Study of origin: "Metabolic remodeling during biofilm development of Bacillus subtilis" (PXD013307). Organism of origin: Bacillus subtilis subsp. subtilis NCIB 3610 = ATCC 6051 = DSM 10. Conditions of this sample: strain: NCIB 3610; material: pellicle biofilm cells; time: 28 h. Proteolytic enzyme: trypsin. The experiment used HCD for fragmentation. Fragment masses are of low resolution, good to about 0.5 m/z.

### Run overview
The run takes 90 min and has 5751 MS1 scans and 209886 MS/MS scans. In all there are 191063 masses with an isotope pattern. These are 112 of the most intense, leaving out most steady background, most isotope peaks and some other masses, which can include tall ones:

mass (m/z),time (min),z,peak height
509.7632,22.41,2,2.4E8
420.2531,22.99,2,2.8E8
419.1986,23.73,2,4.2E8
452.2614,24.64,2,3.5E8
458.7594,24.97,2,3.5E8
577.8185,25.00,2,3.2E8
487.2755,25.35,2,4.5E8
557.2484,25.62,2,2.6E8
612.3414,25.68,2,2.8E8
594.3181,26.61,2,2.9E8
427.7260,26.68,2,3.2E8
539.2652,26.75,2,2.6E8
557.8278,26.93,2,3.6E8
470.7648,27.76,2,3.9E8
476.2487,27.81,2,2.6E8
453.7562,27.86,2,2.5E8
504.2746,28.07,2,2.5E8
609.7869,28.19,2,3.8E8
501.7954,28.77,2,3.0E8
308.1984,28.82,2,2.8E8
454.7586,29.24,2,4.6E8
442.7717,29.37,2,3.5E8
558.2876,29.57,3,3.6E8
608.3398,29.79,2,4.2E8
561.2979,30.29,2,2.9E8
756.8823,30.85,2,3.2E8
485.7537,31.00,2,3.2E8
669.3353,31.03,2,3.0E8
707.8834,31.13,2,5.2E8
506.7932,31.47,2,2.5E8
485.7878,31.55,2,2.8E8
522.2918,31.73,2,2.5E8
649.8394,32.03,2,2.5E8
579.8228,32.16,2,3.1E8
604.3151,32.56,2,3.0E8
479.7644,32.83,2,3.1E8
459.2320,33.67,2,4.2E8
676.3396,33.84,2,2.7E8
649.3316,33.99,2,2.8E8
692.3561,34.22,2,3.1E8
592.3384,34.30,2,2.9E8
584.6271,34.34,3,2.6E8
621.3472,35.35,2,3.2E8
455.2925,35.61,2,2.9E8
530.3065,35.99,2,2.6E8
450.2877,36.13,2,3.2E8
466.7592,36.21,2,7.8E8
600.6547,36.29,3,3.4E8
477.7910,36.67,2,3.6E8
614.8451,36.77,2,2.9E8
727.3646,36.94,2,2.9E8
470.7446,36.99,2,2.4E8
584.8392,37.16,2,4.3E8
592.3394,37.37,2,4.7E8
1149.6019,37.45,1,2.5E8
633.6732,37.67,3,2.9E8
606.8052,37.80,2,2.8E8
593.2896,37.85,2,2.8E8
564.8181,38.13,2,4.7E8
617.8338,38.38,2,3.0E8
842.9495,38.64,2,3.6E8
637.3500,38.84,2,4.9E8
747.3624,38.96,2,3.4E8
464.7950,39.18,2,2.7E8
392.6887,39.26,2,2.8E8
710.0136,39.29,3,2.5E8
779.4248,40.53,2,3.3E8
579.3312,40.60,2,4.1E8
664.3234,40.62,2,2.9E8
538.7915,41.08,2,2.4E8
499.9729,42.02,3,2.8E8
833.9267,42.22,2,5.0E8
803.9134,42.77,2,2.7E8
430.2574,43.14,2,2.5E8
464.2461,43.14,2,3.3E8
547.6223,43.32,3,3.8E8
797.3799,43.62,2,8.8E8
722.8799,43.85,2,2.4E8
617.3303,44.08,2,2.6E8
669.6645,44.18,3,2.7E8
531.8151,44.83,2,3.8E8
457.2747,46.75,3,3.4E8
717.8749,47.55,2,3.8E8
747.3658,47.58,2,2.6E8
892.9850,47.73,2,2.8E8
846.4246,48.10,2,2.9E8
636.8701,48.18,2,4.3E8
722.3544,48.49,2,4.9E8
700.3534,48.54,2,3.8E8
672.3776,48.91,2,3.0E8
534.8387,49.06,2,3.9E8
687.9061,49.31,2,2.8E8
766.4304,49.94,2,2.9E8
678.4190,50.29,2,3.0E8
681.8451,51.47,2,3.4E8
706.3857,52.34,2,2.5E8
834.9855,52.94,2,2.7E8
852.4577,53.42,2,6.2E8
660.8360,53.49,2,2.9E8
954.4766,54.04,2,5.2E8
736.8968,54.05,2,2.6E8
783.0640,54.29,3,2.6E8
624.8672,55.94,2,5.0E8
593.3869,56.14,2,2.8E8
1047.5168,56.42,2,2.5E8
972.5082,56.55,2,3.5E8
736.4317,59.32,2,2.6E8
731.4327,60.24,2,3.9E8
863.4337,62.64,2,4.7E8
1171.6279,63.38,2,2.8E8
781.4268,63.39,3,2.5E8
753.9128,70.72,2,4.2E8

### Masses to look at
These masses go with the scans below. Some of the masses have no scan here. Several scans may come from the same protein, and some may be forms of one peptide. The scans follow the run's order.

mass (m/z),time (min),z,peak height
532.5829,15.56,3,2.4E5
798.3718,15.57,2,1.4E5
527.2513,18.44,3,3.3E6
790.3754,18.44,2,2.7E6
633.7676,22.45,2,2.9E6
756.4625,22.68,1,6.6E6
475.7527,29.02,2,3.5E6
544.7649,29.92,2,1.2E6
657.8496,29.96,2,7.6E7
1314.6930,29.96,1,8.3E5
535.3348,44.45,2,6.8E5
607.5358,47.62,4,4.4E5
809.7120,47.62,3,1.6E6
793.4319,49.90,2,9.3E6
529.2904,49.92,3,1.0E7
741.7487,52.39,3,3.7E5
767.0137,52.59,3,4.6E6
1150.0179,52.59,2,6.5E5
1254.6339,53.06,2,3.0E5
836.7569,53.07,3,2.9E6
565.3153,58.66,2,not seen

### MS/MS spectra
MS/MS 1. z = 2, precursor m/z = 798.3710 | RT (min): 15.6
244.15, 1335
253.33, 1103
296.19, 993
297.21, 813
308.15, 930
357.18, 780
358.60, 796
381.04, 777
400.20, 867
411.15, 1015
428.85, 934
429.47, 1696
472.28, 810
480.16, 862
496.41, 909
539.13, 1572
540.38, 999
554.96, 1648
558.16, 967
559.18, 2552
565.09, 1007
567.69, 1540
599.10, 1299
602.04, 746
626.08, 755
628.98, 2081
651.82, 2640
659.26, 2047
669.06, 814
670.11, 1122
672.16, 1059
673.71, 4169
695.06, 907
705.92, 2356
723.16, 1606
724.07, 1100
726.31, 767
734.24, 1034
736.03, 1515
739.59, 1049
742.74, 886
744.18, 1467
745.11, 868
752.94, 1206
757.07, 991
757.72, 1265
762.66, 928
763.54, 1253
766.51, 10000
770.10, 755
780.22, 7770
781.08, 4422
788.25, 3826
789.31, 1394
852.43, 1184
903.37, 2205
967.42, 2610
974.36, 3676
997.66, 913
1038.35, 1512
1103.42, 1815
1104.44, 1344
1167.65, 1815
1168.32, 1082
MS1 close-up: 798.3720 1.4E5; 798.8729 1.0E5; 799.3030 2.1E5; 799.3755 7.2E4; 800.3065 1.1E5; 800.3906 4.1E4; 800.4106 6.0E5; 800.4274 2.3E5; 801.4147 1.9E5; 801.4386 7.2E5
Putative IDs:
  GKKDEADEAATSAM[Oxidation]R: high, 99%
Protein: Fructose-1,6-bisphosphatase class 2 (glpX, Q03224)
What each peak is:
b3-18 296.19
b4-18 411.15
y4 480.16
b5 558.16
b12^2+ 602.04
y13^2+ 705.92
y7 723.16
b7-18 726.31
b7 744.18
b7 isotope 745.11
y14^2+ 770.10
y8 852.43
y9 967.42
y10 1038.35

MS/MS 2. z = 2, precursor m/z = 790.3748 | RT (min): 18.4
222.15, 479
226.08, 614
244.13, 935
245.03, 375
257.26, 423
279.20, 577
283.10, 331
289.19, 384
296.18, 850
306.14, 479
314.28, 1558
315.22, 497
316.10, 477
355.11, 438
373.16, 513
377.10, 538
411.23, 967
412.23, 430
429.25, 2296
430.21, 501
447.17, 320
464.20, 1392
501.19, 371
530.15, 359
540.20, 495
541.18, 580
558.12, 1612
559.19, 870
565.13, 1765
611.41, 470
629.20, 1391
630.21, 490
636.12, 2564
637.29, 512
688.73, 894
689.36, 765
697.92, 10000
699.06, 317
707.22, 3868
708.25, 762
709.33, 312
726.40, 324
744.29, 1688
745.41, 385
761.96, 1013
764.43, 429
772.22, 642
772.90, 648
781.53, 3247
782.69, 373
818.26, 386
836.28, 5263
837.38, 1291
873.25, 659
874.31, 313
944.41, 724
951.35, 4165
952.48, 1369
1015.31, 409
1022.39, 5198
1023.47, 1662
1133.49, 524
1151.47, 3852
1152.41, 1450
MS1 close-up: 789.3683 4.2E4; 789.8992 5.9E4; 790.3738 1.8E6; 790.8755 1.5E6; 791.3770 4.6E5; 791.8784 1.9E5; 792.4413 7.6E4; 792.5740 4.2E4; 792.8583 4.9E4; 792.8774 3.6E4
Relative to scan 1, the neutral mass is about 15.99 Da lighter. Shared peaks include that scan's b5 and b7. Shifted by that mass: that scan's y4 to 464.20, y7 to 707.22, y8 to 836.28, y9 to 951.35, y10 to 1022.39.
Putative IDs:
  GKKDEADEAATSAMR: high, 99%
Protein: Fructose-1,6-bisphosphatase class 2 (glpX, Q03224)
What each peak is:
y2-17 289.19
b3-18 296.18
y2 306.14
b3 314.28
y3 377.10
b4-18 411.23
b4 429.25
b4 isotope 430.21
y4-17 447.17
y4 464.20
a5 530.15
b5-18 540.20
b5-17 541.18
b5 558.12
y5 565.13
b6-18 611.41
b6 629.20
b6 isotope 630.21
y6 636.12
y6 isotope 637.29
y13-18^2+ 688.73
y13^2+ 697.92
y7 707.22
y7 isotope 708.25
b7-18 726.40
b7 744.29
b7 isotope 745.41
y14^2+ 761.96
precursor-18^2+ 781.53
y8-18 818.26
y8 836.28
y8 isotope 837.38
b8 873.25
b8 isotope 874.31
b9 944.41
y9 951.35
y9 isotope 952.48
b10 1015.31
y10 1022.39
y10 isotope 1023.47
y11-18 1133.49
y11 1151.47
y11 isotope 1152.41

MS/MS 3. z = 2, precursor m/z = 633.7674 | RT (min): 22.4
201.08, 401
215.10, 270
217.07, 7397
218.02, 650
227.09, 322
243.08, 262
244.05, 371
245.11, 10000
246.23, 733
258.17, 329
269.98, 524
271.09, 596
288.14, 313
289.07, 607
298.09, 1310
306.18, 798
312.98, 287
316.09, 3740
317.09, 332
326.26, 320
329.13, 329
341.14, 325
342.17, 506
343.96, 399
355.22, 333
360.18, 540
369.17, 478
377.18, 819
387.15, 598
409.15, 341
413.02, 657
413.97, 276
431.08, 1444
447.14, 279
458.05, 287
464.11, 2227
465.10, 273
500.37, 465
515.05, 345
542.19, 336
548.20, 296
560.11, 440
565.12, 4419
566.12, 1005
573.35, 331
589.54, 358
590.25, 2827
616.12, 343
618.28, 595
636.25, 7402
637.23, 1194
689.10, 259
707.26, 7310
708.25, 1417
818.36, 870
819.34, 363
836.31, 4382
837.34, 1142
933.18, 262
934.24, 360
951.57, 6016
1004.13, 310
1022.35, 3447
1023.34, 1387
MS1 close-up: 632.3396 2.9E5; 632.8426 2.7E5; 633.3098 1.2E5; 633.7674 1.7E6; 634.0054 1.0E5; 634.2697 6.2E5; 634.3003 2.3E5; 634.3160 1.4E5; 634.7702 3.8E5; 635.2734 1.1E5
Relative to scan 2, the neutral mass is about 313.21 Da lighter. The peaks in common include that scan's y3, y4, y5, y6, y7, y8, y9 and y10. Moved by the same mass: scan 2's b5 to 245.11 (b2 here), b6 to 316.09 (b3 here), b7 to 431.08 (b4 here), b8 to 560.11 (b5 here).
Putative IDs:
  DEADEAATSAMR: high, 99%
Protein: Fructose-1,6-bisphosphatase class 2 (glpX, Q03224)
What each peak is:
a2 217.07
b2-18 227.09
b2 245.11
y2-17 289.07
b3-18 298.09
y2 306.18
b3 316.09
y3-17 360.18
y3 377.18
b4-18 413.02
b4 431.08
y4-17 447.14
y4 464.11
y4 isotope 465.10
b5-18 542.19
y5-17 548.20
b5 560.11
y5 565.12
y5 isotope 566.12
y6-18 618.28
y6 636.25
y6 isotope 637.23
y7 707.26
y7 isotope 708.25
y8-18 818.36
y8 836.31
y8 isotope 837.34
y9 951.57
y10 1022.35
y10 isotope 1023.34

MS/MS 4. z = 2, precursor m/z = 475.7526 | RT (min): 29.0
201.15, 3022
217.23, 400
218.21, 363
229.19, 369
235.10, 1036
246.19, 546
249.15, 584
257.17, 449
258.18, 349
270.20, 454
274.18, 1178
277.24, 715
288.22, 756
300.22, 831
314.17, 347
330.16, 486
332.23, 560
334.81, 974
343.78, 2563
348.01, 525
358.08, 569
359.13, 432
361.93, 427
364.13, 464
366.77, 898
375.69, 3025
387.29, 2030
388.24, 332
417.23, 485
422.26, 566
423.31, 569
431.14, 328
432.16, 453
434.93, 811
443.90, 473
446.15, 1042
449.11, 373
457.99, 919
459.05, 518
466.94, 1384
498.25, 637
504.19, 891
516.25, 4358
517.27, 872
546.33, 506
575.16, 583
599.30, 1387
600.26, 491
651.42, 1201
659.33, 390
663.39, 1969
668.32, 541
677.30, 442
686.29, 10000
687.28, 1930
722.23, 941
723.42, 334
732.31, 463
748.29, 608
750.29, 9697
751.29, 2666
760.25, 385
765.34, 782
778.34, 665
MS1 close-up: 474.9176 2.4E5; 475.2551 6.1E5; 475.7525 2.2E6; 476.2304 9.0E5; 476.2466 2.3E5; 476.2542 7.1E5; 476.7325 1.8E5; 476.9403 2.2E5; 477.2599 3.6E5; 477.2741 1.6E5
Putative IDs:
  SLSM[Oxidation]ELVR: high, 99%
Protein: Fructose-1,6-bisphosphatase class 2 (glpX, Q03224)
What each peak is:
b2 201.15
y2-17 257.17
b3-18 270.20
y2 274.18
b3 288.22
y6^2+ 375.69
y3 387.29
y3 isotope 388.24
b4-18 417.23
precursor-18^2+ 466.94
y4-18 498.25
y4 516.25
y4 isotope 517.27
b6-18 659.33
y5 663.39
b6 677.30
y6-18 732.31
y6 750.29
y6 isotope 751.29

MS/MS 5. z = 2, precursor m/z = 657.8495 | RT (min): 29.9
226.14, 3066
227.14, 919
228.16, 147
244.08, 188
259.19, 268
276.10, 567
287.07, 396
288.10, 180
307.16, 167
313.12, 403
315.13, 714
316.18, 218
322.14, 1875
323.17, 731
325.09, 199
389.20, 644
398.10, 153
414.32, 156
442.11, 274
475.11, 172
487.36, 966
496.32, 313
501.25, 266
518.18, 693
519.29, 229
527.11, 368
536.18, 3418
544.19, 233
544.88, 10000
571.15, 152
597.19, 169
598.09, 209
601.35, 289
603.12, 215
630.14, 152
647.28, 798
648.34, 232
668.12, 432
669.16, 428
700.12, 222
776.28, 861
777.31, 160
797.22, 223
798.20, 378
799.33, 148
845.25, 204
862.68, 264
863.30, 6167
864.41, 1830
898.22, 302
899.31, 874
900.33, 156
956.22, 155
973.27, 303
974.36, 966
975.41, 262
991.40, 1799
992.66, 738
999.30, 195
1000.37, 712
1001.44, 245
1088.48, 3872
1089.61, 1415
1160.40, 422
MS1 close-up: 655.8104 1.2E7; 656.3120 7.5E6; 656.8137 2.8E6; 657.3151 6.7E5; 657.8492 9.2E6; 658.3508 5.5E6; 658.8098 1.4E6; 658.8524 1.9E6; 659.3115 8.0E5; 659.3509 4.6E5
Putative IDs:
  LLPQSEEEITR: high, 99%
Protein: Fructose-1,6-bisphosphatase class 2 (glpX, Q03224)
What each peak is:
b2 227.14
y2 276.10
y3 389.20
y8-18^2+ 487.36
y8^2+ 496.32
y4-17 501.25
y4 518.18
y4 isotope 519.29
y9^2+ 544.88
y10^2+ 601.35
y5 647.28
y5 isotope 648.34
y6 776.28
y6 isotope 777.31
b7 797.22
y7-18 845.25
y7 863.30
y7 isotope 864.41
y8-17 974.36
y8-17 isotope 975.41
y8 991.40
y9 1088.48
y9 isotope 1089.61

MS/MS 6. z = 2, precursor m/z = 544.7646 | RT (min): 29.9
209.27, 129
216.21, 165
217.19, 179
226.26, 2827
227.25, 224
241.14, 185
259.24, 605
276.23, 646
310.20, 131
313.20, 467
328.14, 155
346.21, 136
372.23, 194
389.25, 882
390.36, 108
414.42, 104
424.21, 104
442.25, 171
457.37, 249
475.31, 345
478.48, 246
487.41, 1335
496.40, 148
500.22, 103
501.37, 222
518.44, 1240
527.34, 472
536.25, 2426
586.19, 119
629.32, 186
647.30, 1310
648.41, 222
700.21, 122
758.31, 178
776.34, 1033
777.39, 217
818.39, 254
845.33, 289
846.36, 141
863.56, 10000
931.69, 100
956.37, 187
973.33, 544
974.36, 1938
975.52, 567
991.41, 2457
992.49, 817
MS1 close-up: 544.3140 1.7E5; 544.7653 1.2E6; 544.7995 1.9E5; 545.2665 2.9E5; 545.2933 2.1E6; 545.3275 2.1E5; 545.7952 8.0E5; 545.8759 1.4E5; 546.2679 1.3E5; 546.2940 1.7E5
Against scan 5, the neutral mass is about 226.17 Da lighter. The two peak together, so the shorter may have broken off the longer in the ion source. Shared peaks include scan 5's y2, y3, y4, y5, y6, y7 and y8.
Putative IDs:
  PQSEEEITR: high, 99%
Protein: Fructose-1,6-bisphosphatase class 2 (glpX, Q03224)
What each peak is:
b2 226.26
y2-17 259.24
y2 276.23
b3 313.20
y3 389.25
y3 isotope 390.36
y8-18^2+ 487.41
y4-17 501.37
y4 518.44
y5 647.30
y5 isotope 648.41
y6 776.34
y6 isotope 777.39
y7-18 845.33
y7 863.56
y8-18 973.33
y8-17 974.36
y8-17 isotope 975.52
y8 991.41
y8 isotope 992.49

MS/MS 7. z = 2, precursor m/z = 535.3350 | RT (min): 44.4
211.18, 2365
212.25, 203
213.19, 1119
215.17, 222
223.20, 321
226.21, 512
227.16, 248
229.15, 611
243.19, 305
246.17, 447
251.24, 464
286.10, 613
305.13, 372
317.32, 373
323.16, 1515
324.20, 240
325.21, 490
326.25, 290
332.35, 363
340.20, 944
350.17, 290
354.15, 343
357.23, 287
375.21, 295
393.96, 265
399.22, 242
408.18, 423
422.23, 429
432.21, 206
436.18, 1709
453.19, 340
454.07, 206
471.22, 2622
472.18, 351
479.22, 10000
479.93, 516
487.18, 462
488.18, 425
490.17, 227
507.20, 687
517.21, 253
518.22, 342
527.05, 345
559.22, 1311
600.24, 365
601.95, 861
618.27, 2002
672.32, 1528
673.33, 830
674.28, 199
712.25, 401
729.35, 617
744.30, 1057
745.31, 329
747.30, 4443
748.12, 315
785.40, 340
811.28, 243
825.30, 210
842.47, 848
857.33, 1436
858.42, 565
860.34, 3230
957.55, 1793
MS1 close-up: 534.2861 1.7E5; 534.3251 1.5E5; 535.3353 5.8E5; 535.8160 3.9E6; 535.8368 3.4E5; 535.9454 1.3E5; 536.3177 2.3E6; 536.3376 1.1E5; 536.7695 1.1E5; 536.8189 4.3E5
Putative IDs:
  LVLLNEAGIK: very low, 25%
Protein: Uncharacterized protein (BSU_26449, A0A2K4Z9L1), if the peptide is right
What each peak is:
b2 213.19
y3 317.32
y9^2+ 479.22
y5 517.21
y7 744.30
y7 isotope 745.31
y8 857.33
y8 isotope 858.42

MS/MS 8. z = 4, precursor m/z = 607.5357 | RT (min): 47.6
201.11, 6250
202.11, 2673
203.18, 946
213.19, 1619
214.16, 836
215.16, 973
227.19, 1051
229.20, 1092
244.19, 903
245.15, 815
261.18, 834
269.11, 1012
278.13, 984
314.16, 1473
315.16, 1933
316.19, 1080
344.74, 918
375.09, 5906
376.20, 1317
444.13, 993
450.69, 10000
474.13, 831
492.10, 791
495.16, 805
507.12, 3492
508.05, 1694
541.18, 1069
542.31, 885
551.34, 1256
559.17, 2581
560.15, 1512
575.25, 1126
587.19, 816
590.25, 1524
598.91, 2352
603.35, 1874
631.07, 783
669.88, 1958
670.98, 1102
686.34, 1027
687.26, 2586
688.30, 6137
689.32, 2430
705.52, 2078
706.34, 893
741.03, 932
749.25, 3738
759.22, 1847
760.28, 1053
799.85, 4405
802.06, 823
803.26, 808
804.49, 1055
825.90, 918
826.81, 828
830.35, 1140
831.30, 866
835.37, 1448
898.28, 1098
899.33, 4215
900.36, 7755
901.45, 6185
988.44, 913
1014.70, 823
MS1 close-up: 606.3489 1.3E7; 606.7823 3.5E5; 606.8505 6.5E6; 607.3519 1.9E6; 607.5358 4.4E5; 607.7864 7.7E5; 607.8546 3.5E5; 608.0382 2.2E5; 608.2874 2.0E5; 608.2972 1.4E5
Putative IDs:
  KDEADEAATSAMRDVFDTVPMK: high, 99%
Protein: Fructose-1,6-bisphosphatase class 2 (glpX, Q03224)
What each peak is:
b2 244.19
y2 278.13
b6^2+ 344.74
y3 375.09
y3 isotope 376.20
b4 444.13
y4 474.13
b5-18 541.18
b5 559.17
y5 575.25
y11^2+ 669.88
b6 688.30
b6 isotope 689.32
y12^2+ 705.52
y13^2+ 749.25
b7 759.22
b7 isotope 760.28
y14^2+ 799.85
b8 830.35

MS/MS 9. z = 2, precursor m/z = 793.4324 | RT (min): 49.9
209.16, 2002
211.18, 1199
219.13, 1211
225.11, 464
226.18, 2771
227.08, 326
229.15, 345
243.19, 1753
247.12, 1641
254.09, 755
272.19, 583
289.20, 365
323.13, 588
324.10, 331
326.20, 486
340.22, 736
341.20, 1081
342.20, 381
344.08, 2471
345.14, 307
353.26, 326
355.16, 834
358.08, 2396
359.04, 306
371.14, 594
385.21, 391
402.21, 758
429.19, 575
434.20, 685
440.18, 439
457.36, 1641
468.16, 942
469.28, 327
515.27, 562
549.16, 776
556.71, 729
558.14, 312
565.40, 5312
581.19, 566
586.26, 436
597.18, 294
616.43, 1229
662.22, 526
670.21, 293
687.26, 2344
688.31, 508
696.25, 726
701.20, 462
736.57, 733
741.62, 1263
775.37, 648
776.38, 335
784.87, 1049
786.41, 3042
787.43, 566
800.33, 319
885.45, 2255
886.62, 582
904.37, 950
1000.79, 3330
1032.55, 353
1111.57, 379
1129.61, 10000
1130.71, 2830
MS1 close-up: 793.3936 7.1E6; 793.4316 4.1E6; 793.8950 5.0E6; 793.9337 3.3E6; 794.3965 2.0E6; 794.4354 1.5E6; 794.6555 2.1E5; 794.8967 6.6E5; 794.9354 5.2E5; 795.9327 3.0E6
Putative IDs:
  NKDVEDVVATILNR: high, 99%
Protein: Fructose-1,6-bisphosphatase class 2 (glpX, Q03224)
What each peak is:
b2-18 225.11
b2-17 226.18
b2 243.19
y2-17 272.19
y2 289.20
b3-18 340.22
b3-17 341.20
b3 358.08
b3 isotope 359.04
y3 402.21
a4 429.19
b4-17 440.18
b4 457.36
y4 515.27
a5 558.14
y10^2+ 565.40
b5 586.26
y5 616.43
y6 687.26
y6 isotope 688.31
b6 701.20
y13^2+ 736.57
y7 786.41
y7 isotope 787.43
b7 800.33
y8 885.45
y8 isotope 886.62
y9 1000.79
y10-18 1111.57
y10 1129.61
y10 isotope 1130.71

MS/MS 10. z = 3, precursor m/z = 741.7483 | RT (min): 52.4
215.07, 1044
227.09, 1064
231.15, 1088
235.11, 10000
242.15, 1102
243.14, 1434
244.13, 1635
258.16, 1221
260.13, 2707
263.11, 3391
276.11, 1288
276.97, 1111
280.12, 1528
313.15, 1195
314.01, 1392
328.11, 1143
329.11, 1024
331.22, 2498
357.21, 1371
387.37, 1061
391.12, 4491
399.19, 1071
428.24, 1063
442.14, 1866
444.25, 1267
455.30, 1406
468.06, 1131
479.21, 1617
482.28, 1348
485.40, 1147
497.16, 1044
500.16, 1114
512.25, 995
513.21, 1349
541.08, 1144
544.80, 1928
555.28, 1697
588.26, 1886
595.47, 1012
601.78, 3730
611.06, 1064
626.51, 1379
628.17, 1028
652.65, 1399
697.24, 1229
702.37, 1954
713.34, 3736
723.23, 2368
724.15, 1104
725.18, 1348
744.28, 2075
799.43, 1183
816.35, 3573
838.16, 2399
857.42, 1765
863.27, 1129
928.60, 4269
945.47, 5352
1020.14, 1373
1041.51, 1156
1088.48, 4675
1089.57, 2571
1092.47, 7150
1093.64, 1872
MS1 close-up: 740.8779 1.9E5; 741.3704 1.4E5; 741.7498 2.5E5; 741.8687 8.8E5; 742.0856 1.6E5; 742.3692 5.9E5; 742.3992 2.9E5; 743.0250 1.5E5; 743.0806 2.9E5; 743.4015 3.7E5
Against scan 5, this peptide measures about 908.54 Da heavier. Recurring here: that scan's y2, y7, y9, y9^2+ and y10^2+.
Putative IDs:
  ALGGEIIGK[Butyryl]LLPQSEEEITR: fairly high, 85%
Protein: Fructose-1,6-bisphosphatase class 2 (glpX, Q03224)
What each peak is:
b3 242.15
y2-18 258.16
y2 276.11
b5 428.24
b9^2+ 455.30
y9^2+ 544.80
y10^2+ 601.78
y7 863.27
y18^2+ 1020.14
y9 1088.48
y9 isotope 1089.57

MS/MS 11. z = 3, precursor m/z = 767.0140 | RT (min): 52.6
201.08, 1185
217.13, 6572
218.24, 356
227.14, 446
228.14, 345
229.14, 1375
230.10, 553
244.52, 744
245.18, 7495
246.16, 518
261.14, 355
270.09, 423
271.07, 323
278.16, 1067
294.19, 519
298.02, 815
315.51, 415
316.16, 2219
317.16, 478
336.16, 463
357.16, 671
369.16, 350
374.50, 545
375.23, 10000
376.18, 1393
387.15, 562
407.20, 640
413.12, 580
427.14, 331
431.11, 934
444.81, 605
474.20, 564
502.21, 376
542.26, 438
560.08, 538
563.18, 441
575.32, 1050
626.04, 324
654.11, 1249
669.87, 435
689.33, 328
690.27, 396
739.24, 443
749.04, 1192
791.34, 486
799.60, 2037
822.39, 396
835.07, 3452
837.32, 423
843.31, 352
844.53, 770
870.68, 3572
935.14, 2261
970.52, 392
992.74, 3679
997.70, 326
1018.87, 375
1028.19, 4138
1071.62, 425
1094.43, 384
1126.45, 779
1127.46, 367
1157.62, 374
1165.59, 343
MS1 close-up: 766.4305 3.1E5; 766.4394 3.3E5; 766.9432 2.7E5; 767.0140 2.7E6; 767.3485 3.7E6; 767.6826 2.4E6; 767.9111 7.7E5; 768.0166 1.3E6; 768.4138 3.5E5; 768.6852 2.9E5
Relative to scan 8, this peptide measures about 128.09 Da lighter. Recurring here: scan 8's y2, y3, y4, y5, y11^2+, y13^2+ and y14^2+. Shifted by that mass: that scan's b4 to 316.16 (b3 here), b5 to 431.11 (b4 here).
Putative IDs:
  DEADEAATSAMRDVFDTVPMK: high, 99%
Protein: Fructose-1,6-bisphosphatase class 2 (glpX, Q03224)
What each peak is:
a2 217.13
b2-18 227.14
b2 245.18
y2-17 261.14
y2 278.16
b3-18 298.02
b3 316.16
y3-18 357.16
y3 375.23
y3 isotope 376.18
b4-18 413.12
b4 431.11
y4 474.20
b5-18 542.26
y5 575.32
y11^2+ 669.87
y6 690.27
y13^2+ 749.04
y14^2+ 799.60
y15^2+ 835.07
y16^2+ 870.68
y17^2+ 935.14
y18^2+ 992.74
y19^2+ 1028.19

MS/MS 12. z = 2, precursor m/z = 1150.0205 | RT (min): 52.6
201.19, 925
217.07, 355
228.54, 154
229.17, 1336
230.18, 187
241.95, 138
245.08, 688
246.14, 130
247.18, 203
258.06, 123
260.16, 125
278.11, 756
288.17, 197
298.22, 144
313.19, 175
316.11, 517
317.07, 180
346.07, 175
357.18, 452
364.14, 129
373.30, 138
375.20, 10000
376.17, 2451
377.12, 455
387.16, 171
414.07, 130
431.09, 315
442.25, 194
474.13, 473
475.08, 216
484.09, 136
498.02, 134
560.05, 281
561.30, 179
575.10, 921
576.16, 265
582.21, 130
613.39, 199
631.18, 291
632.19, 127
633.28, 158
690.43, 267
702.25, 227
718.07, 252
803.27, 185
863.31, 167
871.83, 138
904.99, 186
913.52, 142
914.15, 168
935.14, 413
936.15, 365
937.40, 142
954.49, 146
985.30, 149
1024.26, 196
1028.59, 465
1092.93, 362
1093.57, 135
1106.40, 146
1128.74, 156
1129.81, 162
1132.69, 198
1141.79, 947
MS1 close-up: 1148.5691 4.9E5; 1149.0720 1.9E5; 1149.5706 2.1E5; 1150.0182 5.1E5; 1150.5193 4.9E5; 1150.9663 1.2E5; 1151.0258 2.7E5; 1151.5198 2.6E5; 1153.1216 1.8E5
Same neutral mass as scan 11, at another charge and at about the same time. Recurring here: that scan's b3, b4, y2, y3, y4, y5, y6 and y17^2+.
Putative IDs:
  DEADEAATSAMRDVFDTVPMK: high, 99%
Protein: Fructose-1,6-bisphosphatase class 2 (glpX, Q03224)
What each peak is:
a2 217.07
b2 245.08
y2 278.11
b3 316.11
y3-18 357.18
y3 375.20
y3 isotope 376.17
b4 431.09
y4 474.13
b5 560.05
y5 575.10
y5 isotope 576.16
b6 631.18
b6 isotope 632.19
y6 690.43
b7 702.25
y17^2+ 935.14
y20^2+ 1092.93
precursor-17^2+ 1141.79

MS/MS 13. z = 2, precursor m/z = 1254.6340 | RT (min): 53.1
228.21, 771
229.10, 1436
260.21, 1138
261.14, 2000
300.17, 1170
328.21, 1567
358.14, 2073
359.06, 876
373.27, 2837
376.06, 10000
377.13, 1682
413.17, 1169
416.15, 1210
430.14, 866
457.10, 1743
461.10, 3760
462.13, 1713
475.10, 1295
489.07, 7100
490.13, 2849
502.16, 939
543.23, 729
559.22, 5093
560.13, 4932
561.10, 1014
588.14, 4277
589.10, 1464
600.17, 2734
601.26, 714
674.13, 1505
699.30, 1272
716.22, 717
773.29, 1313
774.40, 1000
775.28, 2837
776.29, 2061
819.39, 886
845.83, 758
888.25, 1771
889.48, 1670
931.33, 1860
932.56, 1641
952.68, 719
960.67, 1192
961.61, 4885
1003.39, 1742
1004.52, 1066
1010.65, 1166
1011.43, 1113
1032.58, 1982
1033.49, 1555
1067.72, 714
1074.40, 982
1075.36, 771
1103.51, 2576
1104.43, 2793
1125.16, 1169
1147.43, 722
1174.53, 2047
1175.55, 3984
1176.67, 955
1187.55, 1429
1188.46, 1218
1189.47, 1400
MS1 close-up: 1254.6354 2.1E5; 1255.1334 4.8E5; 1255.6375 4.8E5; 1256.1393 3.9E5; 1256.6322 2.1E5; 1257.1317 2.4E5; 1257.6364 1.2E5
Putative IDs:
  MEDLVKGDDAIFAATGVTDGELLK: high, 99%
Protein: Fructose-1,6-bisphosphatase class 2 (glpX, Q03224)
What each peak is:
y2 260.21
b2 261.14
y3 373.27
b3 376.06
b3 isotope 377.13
a4 461.10
b4 489.07
b4 isotope 490.13
y4 502.16
y5 559.22
b5 588.14
b5 isotope 589.10
b6-17 699.30
b6 716.22
b7 773.29
y7 775.28
b8 888.25
y9 931.33
b9 1003.39
b9 isotope 1004.52
y20^2+ 1010.65
y10 1032.58
y10 isotope 1033.49
b10 1074.40
b10 isotope 1075.36
y11 1103.51
y12 1174.53
b11 1187.55
b11 isotope 1188.46

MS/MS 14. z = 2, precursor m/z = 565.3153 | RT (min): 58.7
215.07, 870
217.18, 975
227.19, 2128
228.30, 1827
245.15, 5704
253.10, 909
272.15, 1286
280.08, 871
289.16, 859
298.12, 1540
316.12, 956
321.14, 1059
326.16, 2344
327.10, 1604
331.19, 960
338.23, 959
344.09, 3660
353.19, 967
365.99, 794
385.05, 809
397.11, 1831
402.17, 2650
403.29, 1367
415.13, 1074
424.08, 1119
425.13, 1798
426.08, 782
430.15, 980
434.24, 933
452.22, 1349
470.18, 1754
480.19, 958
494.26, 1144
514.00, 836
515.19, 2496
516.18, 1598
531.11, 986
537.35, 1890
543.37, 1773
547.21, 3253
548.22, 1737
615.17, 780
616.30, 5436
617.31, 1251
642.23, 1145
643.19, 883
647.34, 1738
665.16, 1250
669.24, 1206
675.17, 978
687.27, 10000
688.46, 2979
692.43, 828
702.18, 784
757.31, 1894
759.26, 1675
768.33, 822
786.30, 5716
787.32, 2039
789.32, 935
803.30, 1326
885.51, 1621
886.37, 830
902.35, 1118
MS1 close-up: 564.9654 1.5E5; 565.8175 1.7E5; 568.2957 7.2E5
Relative to scan 9, the neutral mass is about 456.23 Da lighter. Recurring here: that scan's y2, y3, y4, y5, y6, y7 and y8. Moved by the same mass: that scan's b6 to 245.15 (b2 here), b7 to 344.09 (b3 here).
Putative IDs:
  EDVVATILNR: high, 99%
Protein: Fructose-1,6-bisphosphatase class 2 (glpX, Q03224)
What each peak is:
b2 245.15
y2 289.16
a3 316.12
b3-18 326.16
b3 344.09
y3 402.17
a4 415.13
b4-18 425.13
y4 515.19
b6 615.17
y5 616.30
y5 isotope 617.31
y6 687.27
y6 isotope 688.46
y7 786.30
y7 isotope 787.32
y8 885.51
y8 isotope 886.37

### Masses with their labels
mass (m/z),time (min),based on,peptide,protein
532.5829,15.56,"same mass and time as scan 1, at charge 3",GKKDEADEAATSAM[Oxidation]R,glpX
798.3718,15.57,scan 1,GKKDEADEAATSAM[Oxidation]R,glpX
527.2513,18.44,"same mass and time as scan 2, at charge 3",GKKDEADEAATSAMR,glpX
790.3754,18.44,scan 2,GKKDEADEAATSAMR,glpX
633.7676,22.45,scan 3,DEADEAATSAMR,glpX
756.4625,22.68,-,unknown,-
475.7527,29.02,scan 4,SLSM[Oxidation]ELVR,glpX
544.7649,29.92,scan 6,PQSEEEITR,glpX
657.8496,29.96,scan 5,LLPQSEEEITR,glpX
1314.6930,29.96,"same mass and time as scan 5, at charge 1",LLPQSEEEITR,glpX
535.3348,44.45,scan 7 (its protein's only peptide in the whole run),LVLLNEAGIK (only a guess),"Uncharacterized protein (A0A2K4Z9L1), if the peptide is right (rests on one peptide)"
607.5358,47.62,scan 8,KDEADEAATSAMRDVFDTVPMK,glpX
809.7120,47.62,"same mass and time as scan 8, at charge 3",KDEADEAATSAMRDVFDTVPMK,glpX
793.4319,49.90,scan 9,NKDVEDVVATILNR,glpX
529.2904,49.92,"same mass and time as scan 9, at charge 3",NKDVEDVVATILNR,glpX
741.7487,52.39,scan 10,ALGGEIIGK[Butyryl]LLPQSEEEITR,glpX
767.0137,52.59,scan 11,DEADEAATSAMRDVFDTVPMK,glpX
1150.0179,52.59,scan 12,DEADEAATSAMRDVFDTVPMK,glpX
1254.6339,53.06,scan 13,MEDLVKGDDAIFAATGVTDGELLK,glpX
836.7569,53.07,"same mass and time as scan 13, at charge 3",MEDLVKGDDAIFAATGVTDGELLK,glpX
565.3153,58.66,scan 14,EDVVATILNR,glpX

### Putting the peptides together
- Scans 1, 2, 3, 4, 5, 6, 8, 9, 10, 11, 12, 13 and 14: 11 peptides of Fructose-1,6-bisphosphatase class 2 (glpX, Q03224). These scans cover residues 4-11, 27-50, 151-164, 223-242 and 256-279 of its 321 residues.